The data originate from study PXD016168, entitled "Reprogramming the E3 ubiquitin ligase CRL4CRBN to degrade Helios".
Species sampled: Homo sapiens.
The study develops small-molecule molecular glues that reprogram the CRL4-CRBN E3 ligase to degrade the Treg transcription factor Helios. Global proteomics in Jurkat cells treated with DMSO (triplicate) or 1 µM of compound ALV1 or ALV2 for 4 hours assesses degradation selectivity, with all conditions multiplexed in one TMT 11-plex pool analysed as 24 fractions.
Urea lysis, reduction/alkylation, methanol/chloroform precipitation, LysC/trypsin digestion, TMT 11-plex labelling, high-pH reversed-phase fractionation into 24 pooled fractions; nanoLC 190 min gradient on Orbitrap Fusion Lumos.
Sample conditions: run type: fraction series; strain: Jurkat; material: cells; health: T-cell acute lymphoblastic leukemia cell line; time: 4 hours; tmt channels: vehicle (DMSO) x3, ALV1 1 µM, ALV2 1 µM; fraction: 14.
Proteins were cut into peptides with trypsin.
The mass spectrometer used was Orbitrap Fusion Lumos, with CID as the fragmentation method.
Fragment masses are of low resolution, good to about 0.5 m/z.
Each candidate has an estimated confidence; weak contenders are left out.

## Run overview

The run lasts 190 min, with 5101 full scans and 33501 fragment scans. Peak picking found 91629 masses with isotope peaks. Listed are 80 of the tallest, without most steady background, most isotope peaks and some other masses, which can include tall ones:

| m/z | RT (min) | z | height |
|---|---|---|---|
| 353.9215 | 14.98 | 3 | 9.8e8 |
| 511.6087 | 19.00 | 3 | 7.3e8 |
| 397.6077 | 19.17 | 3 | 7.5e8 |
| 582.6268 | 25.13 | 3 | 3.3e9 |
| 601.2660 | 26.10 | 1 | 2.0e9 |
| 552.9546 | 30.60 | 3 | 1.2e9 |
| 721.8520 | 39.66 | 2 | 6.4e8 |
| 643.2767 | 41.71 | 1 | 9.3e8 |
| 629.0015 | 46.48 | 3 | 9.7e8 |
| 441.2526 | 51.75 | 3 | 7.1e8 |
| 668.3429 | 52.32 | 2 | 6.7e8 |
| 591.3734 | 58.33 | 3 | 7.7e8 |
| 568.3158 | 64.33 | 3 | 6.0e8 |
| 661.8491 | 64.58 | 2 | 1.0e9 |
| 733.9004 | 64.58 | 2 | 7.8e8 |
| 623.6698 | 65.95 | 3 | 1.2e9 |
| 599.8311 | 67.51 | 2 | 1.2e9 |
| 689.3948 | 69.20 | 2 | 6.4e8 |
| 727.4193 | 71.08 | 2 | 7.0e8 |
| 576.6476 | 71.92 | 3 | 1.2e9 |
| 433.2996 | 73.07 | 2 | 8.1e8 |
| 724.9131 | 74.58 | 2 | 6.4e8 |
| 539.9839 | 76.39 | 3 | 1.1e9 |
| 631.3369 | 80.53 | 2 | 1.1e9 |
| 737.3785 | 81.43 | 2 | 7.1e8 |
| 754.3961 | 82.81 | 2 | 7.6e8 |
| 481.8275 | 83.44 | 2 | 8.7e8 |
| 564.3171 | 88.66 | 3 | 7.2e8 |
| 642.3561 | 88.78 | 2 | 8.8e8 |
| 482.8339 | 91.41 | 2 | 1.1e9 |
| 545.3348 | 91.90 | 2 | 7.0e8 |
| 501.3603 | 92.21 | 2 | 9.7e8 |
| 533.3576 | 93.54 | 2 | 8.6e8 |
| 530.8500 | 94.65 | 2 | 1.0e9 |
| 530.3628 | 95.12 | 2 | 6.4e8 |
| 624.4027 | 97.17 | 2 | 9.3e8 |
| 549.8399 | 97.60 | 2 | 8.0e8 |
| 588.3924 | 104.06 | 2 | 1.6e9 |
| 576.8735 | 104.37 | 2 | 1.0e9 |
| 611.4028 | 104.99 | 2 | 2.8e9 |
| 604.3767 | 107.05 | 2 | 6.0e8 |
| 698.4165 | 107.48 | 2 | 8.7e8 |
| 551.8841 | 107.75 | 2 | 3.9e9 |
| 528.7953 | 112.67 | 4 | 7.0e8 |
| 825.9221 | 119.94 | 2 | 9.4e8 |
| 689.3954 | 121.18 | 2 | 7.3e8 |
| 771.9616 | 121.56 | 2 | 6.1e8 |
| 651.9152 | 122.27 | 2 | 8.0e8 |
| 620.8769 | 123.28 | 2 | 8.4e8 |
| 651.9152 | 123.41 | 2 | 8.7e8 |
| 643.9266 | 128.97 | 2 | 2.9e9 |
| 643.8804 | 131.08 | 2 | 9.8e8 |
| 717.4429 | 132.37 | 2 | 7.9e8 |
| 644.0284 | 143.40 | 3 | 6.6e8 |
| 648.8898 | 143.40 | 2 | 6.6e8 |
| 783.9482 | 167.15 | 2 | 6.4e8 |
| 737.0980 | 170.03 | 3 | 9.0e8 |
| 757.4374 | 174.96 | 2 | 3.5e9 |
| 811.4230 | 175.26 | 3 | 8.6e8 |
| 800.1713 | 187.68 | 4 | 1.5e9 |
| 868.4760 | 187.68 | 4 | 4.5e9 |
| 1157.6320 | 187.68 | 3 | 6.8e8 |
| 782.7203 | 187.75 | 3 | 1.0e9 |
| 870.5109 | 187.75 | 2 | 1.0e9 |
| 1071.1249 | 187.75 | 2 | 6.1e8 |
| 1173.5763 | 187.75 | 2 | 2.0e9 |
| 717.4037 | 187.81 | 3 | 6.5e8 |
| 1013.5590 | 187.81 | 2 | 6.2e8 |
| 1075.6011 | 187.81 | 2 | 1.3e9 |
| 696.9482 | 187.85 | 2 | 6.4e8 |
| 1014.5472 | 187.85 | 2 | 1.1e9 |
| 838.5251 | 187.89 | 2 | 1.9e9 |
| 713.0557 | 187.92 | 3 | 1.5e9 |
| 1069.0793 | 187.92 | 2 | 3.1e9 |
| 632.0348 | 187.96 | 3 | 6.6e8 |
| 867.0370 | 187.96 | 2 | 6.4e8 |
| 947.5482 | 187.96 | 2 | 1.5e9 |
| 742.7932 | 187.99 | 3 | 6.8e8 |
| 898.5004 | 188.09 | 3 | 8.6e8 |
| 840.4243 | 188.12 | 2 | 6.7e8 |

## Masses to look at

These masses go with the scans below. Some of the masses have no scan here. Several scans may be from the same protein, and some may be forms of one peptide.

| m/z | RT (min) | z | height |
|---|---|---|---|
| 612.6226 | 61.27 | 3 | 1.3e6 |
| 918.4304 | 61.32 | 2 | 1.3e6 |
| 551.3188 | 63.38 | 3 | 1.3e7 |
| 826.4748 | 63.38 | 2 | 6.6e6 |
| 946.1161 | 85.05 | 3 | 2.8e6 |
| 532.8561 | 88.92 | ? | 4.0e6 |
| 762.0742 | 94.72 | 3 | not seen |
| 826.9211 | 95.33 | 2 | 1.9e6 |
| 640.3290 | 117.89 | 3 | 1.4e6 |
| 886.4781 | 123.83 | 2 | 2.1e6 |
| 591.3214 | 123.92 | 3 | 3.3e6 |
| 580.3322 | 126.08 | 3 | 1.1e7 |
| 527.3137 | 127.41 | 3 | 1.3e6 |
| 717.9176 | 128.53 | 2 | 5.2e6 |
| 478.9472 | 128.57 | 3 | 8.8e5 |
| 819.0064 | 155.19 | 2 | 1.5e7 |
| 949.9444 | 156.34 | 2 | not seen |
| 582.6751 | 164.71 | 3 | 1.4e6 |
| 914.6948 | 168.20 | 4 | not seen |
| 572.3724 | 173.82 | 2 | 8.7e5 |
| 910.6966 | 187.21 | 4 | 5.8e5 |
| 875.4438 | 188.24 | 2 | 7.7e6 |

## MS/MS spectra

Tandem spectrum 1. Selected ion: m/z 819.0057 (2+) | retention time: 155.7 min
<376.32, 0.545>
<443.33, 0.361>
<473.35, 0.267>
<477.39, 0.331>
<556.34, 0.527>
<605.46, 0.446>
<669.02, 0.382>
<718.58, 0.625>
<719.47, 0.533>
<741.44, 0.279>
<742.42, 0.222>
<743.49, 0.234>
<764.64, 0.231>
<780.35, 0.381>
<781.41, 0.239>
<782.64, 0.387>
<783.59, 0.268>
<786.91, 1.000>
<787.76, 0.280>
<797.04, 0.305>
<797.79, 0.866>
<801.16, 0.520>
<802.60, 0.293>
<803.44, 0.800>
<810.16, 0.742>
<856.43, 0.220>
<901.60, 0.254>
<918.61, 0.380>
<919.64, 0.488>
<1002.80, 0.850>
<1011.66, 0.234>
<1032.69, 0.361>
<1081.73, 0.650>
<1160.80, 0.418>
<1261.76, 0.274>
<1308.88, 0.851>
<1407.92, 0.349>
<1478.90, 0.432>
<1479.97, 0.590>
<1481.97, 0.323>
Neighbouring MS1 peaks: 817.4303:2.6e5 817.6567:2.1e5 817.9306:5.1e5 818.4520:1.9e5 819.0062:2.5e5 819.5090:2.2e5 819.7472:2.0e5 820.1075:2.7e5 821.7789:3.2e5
What each peak is:
376.32  y1+
443.33  b3+
477.39  y2+
556.34  b4+
605.46  y3+
718.58  y4+
802.60  b6-H2O+
810.16  parent-H2O++
901.60  b7-H2O+ or y6-NH3+
918.61  y6+
919.64  b7+
1032.69  b8+
1081.73  y7+
1160.80  b9+
1261.76  b10+
1308.88  y10+
What it could be:
1. [TMT6plex]-VGGIYTVLQTK[TMT6plex] | medium
2. [TMT6plex]-VGGIYTVIQTK[TMT6plex] | very low
The I/L forms fit the peaks equally well.

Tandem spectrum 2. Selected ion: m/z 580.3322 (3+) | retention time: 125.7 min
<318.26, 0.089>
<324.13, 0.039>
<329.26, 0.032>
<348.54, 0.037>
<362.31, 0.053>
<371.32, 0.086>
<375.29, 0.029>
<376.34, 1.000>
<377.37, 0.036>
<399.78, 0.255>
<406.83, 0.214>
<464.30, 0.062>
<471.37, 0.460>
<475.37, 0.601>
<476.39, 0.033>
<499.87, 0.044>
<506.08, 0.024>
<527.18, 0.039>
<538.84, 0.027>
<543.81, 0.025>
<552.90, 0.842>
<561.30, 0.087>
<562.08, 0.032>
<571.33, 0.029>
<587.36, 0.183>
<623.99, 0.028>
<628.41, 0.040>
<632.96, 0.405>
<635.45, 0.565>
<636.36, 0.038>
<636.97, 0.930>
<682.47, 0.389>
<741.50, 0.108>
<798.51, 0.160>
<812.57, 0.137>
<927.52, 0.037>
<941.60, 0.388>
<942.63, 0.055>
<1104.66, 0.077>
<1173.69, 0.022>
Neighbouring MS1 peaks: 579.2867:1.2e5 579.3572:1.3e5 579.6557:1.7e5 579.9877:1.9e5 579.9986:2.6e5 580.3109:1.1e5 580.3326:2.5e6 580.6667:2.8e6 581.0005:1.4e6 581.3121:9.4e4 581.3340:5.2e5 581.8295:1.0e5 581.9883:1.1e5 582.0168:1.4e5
What each peak is:
318.26  y3++
329.26  b1+
362.31  b5-H2O++
371.32  b5++
376.34  y1+
377.37  y1+ 13C
399.78  y4++
406.83  b6++
464.30  y5++
471.37  b7++
475.37  y2+
476.39  y2+ 13C
499.87  y6++
543.81  b8-H2O++
552.90  b8++
623.99  b9-H2O++
628.41  b4+
632.96  b9++
635.45  y3+
636.36  y3+ 13C
682.47  b10++
741.50  b5+
798.51  y4+
812.57  b6+
927.52  y5+
941.60  b7+
942.63  b7+ 13C
1104.66  b8+
What it could be:
1. [TMT6plex]-VPTTLAEYC[Carbamidomethyl]VK[TMT6plex] | high

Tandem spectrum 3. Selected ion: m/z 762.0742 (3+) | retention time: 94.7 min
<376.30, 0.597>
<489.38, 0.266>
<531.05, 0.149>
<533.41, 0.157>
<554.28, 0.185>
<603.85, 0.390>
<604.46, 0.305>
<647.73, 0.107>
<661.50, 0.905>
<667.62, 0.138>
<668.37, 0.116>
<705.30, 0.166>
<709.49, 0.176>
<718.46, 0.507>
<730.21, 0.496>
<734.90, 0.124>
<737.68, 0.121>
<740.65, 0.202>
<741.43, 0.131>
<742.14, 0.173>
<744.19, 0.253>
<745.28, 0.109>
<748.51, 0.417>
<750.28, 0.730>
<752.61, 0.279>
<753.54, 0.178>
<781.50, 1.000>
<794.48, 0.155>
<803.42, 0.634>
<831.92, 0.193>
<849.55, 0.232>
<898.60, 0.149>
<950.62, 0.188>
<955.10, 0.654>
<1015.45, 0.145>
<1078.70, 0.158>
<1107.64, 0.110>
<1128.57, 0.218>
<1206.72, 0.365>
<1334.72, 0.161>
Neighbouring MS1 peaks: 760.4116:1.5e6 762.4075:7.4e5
What each peak is:
376.30  y1+
489.38  y2+
531.05  y8-H2O++
554.28  b8++
603.85  b9++
604.46  y3+
661.50  y4+
668.37  b4+
709.49  b11-H2O++
718.46  b11++
748.51  y5+
752.61  y12++
781.50  b5+
803.42  b13-H2O++
831.92  b14-H2O++
849.55  y6+
898.60  b15++
950.62  y7+
955.10  b16++
1078.70  y8+
1107.64  b8+
1206.72  b9+
1334.72  b10+
What it could be:
1. [TMT6plex]-YSSTLPNDVQTTSGDLK[TMT6plex] | high

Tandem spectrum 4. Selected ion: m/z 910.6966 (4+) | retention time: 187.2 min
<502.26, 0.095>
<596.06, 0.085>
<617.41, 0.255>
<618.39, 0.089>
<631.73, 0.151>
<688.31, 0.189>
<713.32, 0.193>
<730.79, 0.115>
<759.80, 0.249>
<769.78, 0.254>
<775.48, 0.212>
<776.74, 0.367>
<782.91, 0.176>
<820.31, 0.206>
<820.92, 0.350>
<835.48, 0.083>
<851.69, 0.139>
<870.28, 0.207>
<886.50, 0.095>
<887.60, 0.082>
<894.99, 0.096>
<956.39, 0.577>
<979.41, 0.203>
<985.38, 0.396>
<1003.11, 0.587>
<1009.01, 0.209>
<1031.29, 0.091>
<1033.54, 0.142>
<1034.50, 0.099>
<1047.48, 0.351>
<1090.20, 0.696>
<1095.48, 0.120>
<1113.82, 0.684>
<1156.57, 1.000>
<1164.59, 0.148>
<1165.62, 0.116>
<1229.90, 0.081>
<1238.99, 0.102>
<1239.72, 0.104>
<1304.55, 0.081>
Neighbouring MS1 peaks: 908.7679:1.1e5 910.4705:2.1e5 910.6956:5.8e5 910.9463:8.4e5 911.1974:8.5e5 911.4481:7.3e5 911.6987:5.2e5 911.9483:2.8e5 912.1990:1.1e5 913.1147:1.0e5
What each peak is:
502.26  y4+
596.06  b8++
617.41  y5+
618.39  y5+ 13C
631.73  b9++
688.31  y6+
730.79  b17+++
759.80  b18+++
769.78  b11++
775.48  y7+
835.48  b5+
886.50  y8-H2O+
1031.29  b16++
1033.54  y9+
1034.50  y9+ 13C
1095.48  b17++
1164.59  y10+
1165.62  y10+ 13C
1229.90  b20-H2O++
1238.99  b20++
1304.55  b21++
What it could be:
1. [TMT6plex]-AFIHHELLAYLYSSADQSSLMEESADQAQR | high

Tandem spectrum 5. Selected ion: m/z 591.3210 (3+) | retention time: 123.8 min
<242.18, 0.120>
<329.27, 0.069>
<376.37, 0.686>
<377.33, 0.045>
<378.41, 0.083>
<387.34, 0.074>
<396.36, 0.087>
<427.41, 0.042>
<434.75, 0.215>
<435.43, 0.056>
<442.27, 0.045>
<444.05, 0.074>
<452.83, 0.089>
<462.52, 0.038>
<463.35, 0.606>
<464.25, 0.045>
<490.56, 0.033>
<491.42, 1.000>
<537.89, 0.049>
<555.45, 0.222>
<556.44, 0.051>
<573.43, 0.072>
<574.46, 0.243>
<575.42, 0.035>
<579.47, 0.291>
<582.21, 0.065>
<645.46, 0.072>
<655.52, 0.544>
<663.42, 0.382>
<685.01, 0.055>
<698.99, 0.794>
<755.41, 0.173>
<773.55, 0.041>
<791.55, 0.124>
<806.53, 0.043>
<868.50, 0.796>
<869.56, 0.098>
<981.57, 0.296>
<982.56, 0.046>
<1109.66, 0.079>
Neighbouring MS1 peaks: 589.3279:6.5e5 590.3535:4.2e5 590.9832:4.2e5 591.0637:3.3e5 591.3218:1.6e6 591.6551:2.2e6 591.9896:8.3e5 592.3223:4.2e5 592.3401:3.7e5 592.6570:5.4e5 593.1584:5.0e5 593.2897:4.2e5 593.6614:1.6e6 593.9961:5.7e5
What each peak is:
376.37  y1+
377.33  y1+ 13C
378.41  b4++
387.34  y5-H2O++
396.36  y5++
434.75  b5++
452.83  y6++
463.35  y2+
464.25  y2+ 13C
491.42  b6++
555.45  b7++
574.46  y3-H2O+
645.46  y4-H2O+
655.52  b9++
663.42  y4+
698.99  b10++
755.41  b4+
773.55  y5-H2O+
791.55  y5+
868.50  b5+
869.56  b5+ 13C
981.57  b6+
982.56  b6+ 13C
1109.66  b7+
What it could be:
1. [TMT6plex]-MC[Carbamidomethyl]YAIIQAESK[TMT6plex] | high

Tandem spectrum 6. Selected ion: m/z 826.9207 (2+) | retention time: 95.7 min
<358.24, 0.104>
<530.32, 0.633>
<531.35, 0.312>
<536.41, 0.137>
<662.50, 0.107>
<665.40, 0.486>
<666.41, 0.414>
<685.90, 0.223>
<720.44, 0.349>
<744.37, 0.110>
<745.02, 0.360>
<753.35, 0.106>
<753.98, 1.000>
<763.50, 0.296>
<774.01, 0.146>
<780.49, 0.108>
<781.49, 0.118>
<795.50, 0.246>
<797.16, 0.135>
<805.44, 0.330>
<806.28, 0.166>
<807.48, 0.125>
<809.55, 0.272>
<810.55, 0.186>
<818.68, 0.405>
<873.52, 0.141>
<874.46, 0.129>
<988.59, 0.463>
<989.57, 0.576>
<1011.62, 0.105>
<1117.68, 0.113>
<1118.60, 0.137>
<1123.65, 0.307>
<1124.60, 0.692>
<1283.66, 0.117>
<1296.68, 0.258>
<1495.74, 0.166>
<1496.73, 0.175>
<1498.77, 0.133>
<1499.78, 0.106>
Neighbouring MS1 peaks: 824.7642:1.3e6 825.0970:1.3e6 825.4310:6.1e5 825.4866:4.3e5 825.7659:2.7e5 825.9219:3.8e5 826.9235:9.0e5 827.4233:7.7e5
What each peak is:
358.24  b1+
530.32  b3+
536.41  y4+
665.40  y5+
744.37  b5+
763.50  y6-NH3+
780.49  y6+
873.52  b6+
988.59  b7+
1117.68  b8+
1123.65  y9+
What it could be:
1. [TMT6plex]-QGDITEDETIRF | high

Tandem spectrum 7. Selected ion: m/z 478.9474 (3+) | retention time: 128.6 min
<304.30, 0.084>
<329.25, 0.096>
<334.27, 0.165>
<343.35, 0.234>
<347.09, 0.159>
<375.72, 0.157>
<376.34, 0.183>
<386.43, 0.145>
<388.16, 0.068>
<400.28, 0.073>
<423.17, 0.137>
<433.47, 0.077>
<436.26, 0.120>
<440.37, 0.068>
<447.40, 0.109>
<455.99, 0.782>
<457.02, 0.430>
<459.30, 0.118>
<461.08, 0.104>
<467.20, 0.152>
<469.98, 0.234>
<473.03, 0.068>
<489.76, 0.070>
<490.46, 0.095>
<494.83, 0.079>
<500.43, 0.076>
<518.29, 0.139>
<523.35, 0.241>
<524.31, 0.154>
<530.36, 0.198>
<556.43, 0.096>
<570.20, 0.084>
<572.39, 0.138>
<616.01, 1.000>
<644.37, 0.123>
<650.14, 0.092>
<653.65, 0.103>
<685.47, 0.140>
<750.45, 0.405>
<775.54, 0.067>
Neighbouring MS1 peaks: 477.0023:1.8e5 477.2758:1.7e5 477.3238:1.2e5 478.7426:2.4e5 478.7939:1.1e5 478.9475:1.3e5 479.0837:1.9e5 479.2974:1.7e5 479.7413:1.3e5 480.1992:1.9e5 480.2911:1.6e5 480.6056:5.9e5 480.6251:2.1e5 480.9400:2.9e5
What each peak is:
343.35  b1+
375.72  y6++
400.28  b5++
436.26  y3+
473.03  parent-H2O+++
500.43  b7++
523.35  y4+
572.39  b3+
685.47  b4+
750.45  y6+
What it could be:
1. [TMT6plex]-LQTINLSFNR | high

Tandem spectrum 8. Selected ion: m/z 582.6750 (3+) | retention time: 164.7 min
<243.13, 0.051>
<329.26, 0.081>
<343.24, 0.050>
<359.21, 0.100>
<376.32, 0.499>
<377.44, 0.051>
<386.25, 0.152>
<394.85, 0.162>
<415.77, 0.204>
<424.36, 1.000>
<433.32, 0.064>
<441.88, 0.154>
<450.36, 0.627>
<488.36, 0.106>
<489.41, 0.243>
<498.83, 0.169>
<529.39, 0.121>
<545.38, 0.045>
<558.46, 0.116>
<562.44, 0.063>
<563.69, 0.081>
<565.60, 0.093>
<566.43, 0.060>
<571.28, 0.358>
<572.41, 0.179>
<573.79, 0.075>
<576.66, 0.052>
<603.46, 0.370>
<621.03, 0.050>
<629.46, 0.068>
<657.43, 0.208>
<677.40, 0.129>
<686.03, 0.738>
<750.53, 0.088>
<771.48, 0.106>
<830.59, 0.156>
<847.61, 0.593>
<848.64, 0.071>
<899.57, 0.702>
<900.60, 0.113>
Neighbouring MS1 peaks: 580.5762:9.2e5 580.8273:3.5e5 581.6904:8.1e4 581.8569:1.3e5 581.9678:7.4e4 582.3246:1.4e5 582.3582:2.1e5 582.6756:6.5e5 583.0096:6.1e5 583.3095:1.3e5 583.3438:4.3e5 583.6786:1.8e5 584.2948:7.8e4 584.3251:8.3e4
What each peak is:
329.26  b3++
343.24  b1+
359.21  y1-NH3+
376.32  y1+
377.44  y1+ 13C
386.25  b4++
424.36  y5++
450.36  b5++
488.36  y6++
489.41  y2+
498.83  b6++
529.39  b2+
545.38  y7++
603.46  y3+
657.43  b3+
686.03  b9++
750.53  y4+
771.48  b4+
847.61  y5+
848.64  y5+ 13C
899.57  b5+
900.60  b5+ 13C
What it could be:
1. [TMT6plex]-IWQNQPFNLK[TMT6plex] | high

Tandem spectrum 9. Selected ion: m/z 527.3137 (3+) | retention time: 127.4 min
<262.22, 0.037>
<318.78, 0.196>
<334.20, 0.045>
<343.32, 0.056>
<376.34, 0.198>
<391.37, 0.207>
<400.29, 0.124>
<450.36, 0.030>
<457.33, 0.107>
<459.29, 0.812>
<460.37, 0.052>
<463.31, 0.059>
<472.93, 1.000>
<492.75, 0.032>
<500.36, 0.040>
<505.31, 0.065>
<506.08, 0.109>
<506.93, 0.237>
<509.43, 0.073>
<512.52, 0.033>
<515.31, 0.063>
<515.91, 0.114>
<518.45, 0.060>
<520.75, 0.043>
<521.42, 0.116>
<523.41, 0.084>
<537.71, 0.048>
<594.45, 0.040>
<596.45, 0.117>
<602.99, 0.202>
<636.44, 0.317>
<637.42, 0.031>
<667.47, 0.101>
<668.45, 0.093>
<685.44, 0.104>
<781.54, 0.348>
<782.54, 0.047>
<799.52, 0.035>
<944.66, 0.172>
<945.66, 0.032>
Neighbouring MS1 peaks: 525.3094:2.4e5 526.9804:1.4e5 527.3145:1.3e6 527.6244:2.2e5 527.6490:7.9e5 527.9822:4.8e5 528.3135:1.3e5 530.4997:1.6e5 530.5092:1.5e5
What each peak is:
262.22  y2++
318.78  y3++
334.20  b5++
376.34  y1+
391.37  b6++
400.29  y4++
457.33  y5++
472.93  b7++
492.75  y6++
505.31  y2-H2O+
521.42  parent-H2O+++
523.41  y2+
596.45  b4+
602.99  b9++
636.44  y3+
637.42  y3+ 13C
667.47  b5+
781.54  b6+ or y4-H2O+
799.52  y4+
944.66  b7+
945.66  b7+ 13C
What it could be:
1. [TMT6plex]-VPAVANYIM[Oxidation]K[TMT6plex] | high

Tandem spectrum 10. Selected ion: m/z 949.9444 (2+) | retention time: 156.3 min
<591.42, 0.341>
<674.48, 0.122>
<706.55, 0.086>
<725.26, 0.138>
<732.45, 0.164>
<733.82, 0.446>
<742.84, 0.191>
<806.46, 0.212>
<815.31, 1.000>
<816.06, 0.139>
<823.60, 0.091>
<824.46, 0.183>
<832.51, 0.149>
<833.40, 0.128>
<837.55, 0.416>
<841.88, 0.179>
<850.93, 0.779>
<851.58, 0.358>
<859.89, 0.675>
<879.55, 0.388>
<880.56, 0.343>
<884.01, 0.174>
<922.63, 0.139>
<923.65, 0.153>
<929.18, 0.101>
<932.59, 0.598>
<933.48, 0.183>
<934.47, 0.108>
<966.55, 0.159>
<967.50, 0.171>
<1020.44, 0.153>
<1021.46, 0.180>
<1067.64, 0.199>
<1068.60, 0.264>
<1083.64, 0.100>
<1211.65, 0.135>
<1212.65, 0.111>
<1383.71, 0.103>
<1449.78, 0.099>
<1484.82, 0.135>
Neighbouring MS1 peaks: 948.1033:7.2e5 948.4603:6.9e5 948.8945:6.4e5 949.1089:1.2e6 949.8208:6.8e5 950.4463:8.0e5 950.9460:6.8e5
What each peak is:
732.45  b5+
832.51  y8+
851.58  a6+
879.55  b6+
933.48  y9+
934.47  y9+ 13C
966.55  b7+
1020.44  y10+
1067.64  b8+
1211.65  b10+
1212.65  b10+ 13C
What it could be:
1. [TMT6plex]-LSGNMFSTGSGNTYAY | fairly high

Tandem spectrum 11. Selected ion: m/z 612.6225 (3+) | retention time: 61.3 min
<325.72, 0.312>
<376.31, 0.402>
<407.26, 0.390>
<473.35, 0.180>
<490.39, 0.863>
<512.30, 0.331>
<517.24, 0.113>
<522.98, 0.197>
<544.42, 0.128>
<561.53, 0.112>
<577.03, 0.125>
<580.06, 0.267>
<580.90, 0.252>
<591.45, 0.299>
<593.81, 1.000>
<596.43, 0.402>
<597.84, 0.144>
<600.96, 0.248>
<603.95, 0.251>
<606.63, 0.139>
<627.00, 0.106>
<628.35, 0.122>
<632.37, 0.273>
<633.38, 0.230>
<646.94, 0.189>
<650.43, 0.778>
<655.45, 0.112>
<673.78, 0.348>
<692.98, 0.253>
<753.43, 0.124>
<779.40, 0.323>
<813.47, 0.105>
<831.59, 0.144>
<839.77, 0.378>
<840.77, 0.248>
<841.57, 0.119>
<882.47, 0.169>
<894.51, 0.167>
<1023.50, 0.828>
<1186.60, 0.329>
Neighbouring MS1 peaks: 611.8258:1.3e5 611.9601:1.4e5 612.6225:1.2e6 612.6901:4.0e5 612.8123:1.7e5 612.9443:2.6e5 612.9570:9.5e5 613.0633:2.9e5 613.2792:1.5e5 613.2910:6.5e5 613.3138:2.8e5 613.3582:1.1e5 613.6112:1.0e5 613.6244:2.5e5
What each peak is:
325.72  y3++
376.31  y1+
407.26  y4++
473.35  y2-NH3+
490.39  y2+
512.30  b7++
593.81  b8++
606.63  parent-H2O+++
632.37  b4+
650.43  y3+
673.78  b9++
779.40  b5+
813.47  y4+
894.51  b6+
1023.50  b7+
1186.60  b8+
What it could be:
1. [TMT6plex]-EDSAFDEYC[Carbamidomethyl]NK[TMT6plex] | high

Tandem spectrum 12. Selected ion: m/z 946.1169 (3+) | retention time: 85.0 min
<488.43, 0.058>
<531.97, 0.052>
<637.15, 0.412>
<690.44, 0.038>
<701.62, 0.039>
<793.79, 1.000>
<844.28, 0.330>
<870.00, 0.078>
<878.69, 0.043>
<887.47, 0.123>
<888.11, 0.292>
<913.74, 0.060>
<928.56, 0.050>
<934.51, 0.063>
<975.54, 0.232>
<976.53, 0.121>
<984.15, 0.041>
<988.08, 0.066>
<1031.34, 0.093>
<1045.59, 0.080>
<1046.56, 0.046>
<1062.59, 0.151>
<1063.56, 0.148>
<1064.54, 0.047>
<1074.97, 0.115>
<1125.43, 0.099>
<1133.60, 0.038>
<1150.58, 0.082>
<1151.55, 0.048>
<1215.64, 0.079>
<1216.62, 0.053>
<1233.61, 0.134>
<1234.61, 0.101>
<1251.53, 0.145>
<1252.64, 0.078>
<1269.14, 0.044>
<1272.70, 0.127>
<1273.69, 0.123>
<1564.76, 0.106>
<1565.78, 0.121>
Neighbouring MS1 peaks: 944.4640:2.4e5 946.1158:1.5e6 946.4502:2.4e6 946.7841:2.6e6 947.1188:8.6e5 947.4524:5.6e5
What each peak is:
488.43  y9++
531.97  y10++
637.15  y12++
690.44  y6+
701.62  y13++
793.79  y15++
844.28  y16++
887.47  y17++
888.11  b18++
975.54  y9+
976.53  y9+ 13C
1031.34  y20++
1062.59  y10+
1074.97  y21++
1125.43  y22++
1133.60  b12-NH3+
1150.58  b12+
1151.55  b12+ 13C
1233.61  b13-H2O+
1251.53  b13+
1252.64  b13+ 13C
1272.70  y12+
1273.69  y12+ 13C
1564.76  b16+
1565.78  b16+ 13C
What it could be:
1. NSVDTATSSSLSTPSEPLSPTSSLGEER | fairly high

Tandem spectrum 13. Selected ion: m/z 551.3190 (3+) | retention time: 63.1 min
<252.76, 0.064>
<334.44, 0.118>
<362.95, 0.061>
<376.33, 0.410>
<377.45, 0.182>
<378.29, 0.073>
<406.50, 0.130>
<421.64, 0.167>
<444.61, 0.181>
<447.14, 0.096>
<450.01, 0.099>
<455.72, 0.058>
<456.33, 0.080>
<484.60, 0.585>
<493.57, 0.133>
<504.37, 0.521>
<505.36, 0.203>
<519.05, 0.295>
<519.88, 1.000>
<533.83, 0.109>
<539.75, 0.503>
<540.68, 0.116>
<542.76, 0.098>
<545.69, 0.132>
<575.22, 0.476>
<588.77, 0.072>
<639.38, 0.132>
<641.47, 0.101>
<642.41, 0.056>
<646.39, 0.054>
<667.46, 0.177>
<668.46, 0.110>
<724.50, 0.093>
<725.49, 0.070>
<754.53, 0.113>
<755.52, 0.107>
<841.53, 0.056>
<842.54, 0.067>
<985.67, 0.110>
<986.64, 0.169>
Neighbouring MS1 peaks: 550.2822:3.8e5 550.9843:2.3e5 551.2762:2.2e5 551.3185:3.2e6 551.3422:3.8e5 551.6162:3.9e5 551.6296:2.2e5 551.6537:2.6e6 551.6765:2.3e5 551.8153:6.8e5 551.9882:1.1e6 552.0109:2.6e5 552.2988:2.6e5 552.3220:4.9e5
What each peak is:
252.76  y2++
334.44  y3++
362.95  y4++
376.33  y1+
406.50  y5++
421.64  b6++
450.01  y6++
455.72  b7-H2O++
484.60  b8-H2O++
493.57  b8++
504.37  y2+
505.36  y2+ 13C
545.69  parent-H2O+++
575.22  b9++
641.47  b4+
642.41  b4+ 13C
667.46  y3+
724.50  y4+
754.53  b5+
841.53  b6+
985.67  b8+
What it could be:
1. [TMT6plex]-QPSVLSSGYQK[TMT6plex] | high

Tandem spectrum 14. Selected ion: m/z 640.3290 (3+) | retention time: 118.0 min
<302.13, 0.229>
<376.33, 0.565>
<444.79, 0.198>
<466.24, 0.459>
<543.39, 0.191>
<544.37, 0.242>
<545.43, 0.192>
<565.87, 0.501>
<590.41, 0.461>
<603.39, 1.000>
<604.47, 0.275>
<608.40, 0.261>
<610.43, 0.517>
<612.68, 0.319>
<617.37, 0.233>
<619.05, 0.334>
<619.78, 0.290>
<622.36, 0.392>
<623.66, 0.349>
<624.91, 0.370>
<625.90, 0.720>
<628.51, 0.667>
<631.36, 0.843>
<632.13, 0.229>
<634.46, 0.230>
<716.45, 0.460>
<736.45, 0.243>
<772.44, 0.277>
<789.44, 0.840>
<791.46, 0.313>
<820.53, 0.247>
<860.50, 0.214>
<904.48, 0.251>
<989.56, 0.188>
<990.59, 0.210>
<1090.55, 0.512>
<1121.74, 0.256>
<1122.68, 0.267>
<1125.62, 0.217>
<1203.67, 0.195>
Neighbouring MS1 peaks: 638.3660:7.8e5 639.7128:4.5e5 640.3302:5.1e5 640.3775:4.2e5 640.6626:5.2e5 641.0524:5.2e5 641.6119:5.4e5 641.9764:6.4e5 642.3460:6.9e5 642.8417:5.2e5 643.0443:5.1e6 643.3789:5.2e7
What each peak is:
302.13  y4++
444.79  b6++
466.24  y3+
565.87  y9++
603.39  y4+
604.47  y4+ 13C
623.66  y10++
634.46  parent-H2O+++
716.45  y5+
772.44  b5-NH3+
789.44  b5+
791.46  b12++
860.50  a6+
1090.55  b8+
1203.67  b9+
What it could be:
1. [TMT6plex]-VES[Formyl]TDVSDLLHQYR | low
2. [TMT6plex]-VEST[Formyl]DVSDLLHQYR | very low
The fragments leave the site open.

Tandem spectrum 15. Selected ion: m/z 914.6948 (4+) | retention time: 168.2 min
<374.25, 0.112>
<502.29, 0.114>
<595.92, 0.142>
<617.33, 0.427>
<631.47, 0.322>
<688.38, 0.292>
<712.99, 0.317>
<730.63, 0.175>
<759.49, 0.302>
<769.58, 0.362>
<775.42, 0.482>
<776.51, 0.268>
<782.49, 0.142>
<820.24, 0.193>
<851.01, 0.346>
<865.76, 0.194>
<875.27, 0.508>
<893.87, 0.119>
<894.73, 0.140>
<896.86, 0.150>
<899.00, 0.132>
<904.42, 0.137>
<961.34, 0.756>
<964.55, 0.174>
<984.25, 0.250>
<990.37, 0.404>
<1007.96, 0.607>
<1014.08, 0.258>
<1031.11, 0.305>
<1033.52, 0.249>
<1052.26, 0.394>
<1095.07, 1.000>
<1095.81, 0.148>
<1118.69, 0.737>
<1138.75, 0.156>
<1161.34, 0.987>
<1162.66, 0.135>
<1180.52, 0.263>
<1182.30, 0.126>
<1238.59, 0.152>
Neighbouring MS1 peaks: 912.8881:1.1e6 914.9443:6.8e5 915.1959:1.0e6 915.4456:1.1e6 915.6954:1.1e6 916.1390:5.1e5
Against scan 4, the neutral mass is about 15.99 Da heavier. Shared peaks include that scan's b17+++, b18+++, b20++, y4+, y5+, y6+, y7+ and y9+. Moved by the same mass: scan 4's y10+ to 1180.52.
What each peak is:
374.25  y3+
502.29  y4+
595.92  b8++
617.33  y5+
631.47  b9++
688.38  y6+
712.99  b10++
730.63  b17+++
759.49  b18+++
769.58  b11++
775.42  y7+
776.51  y7+ 13C
851.01  b12++
875.27  b21+++
894.73  b13++
904.42  y8+
961.34  b23+++
964.55  b6+
990.37  b24+++
1014.08  b25+++
1031.11  b16++
1033.52  y9+
1052.26  b26+++
1095.07  b17++
1118.69  b28+++
1138.75  b18++
1161.34  b29+++
1180.52  y10+
1182.30  b19++
1238.59  b20++
What it could be:
1. [TMT6plex]-AFIHHELLAYLYSSADQSSLM[Oxidation]EESADQAQR | high

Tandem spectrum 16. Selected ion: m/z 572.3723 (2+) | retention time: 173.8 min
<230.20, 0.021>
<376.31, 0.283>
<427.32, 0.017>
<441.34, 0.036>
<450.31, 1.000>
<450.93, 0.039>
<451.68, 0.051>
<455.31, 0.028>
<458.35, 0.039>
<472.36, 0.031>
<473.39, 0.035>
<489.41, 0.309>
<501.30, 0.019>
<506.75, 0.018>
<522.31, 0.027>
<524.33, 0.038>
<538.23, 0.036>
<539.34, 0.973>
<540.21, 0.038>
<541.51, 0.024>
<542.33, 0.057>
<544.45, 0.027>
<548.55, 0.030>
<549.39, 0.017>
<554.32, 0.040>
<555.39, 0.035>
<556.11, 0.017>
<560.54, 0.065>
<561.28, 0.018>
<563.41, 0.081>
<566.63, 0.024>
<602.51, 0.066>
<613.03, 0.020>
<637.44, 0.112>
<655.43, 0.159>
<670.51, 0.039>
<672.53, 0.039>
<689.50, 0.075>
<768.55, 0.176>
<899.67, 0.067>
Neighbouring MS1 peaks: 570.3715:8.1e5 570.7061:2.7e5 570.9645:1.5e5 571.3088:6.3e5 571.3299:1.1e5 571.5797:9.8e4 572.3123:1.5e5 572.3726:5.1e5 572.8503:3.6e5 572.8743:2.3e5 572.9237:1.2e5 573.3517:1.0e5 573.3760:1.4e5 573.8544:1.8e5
What each peak is:
376.31  y1+
450.31  y6++
455.31  b4+
472.36  y2-NH3+
489.41  y2+
524.33  b5-H2O+
542.33  b5+
563.41  parent-H2O++
602.51  y3+
637.44  b6-H2O+
655.43  b6+
672.53  y4-NH3+
689.50  y4+
768.55  b7+
899.67  y6+
What it could be:
1. MLPLSLLK[TMT6plex] | high

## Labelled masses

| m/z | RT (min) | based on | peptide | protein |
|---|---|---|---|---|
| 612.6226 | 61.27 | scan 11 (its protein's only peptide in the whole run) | [TMT6plex]-EDSAFDEYC[Carbamidomethyl]NK[TMT6plex] | ANKRD11 (rests on one peptide) |
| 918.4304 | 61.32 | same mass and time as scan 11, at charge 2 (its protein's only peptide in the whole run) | [TMT6plex]-EDSAFDEYC[Carbamidomethyl]NK[TMT6plex] | ANKRD11 (rests on one peptide) |
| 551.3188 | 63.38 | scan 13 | [TMT6plex]-QPSVLSSGYQK[TMT6plex] | TOR1AIP1 |
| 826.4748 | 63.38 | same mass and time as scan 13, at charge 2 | [TMT6plex]-QPSVLSSGYQK[TMT6plex] | TOR1AIP1 |
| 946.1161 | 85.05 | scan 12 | NSVDTATSSSLSTPSEPLSPTSSLGEER | GYS1 |
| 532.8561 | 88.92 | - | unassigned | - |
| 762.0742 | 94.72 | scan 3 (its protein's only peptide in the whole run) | [TMT6plex]-YSSTLPNDVQTTSGDLK[TMT6plex] | MTNAP1 (rests on one peptide) |
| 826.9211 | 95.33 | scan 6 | [TMT6plex]-QGDITEDETIRF | VPS36 |
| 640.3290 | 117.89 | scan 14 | [TMT6plex]-VES[Formyl]TDVSDLLHQYR (site uncertain) | PSMB8 |
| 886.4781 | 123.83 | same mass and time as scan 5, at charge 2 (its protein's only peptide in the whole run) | [TMT6plex]-MC[Carbamidomethyl]YAIIQAESK[TMT6plex] | MIF4GD (rests on one peptide) |
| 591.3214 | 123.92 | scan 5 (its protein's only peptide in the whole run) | [TMT6plex]-MC[Carbamidomethyl]YAIIQAESK[TMT6plex] | MIF4GD (rests on one peptide) |
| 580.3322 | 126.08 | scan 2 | [TMT6plex]-VPTTLAEYC[Carbamidomethyl]VK[TMT6plex] | CDC34 |
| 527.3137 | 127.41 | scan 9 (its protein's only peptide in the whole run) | [TMT6plex]-VPAVANYIM[Oxidation]K[TMT6plex] | ADNP (rests on one peptide) |
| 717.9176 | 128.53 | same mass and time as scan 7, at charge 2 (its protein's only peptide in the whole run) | [TMT6plex]-LQTINLSFNR | LRRC40 (rests on one peptide) |
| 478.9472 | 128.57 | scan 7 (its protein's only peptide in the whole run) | [TMT6plex]-LQTINLSFNR | LRRC40 (rests on one peptide) |
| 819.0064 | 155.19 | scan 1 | [TMT6plex]-VGGIYTVLQTK[TMT6plex] (I or L uncertain) | GYS1 (or a close relative) |
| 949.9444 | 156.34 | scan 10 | [TMT6plex]-LSGNMFSTGSGNTYAY | PSMB8 |
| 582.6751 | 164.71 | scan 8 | [TMT6plex]-IWQNQPFNLK[TMT6plex] | ECD |
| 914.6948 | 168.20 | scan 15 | [TMT6plex]-AFIHHELLAYLYSSADQSSLM[Oxidation]EESADQAQR | DNM2 |
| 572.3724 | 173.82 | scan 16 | MLPLSLLK[TMT6plex] | LSM4 |
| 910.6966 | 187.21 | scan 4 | [TMT6plex]-AFIHHELLAYLYSSADQSSLMEESADQAQR | DNM2 |
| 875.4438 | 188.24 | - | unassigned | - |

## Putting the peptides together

- Scans 1 and 12: 2 peptides of Glycogen [starch] synthase, muscle (GYS1, P13807). These scans cover residues 40-50 and 709-736 of its 737 residues. 1 of the peptides could also come from a close relative.
- Scans 10 and 14: 2 peptides of Proteasome subunit beta type-8 (PSMB8, P28062). These scans cover residues 193-208 and 259-272 of its 276 residues.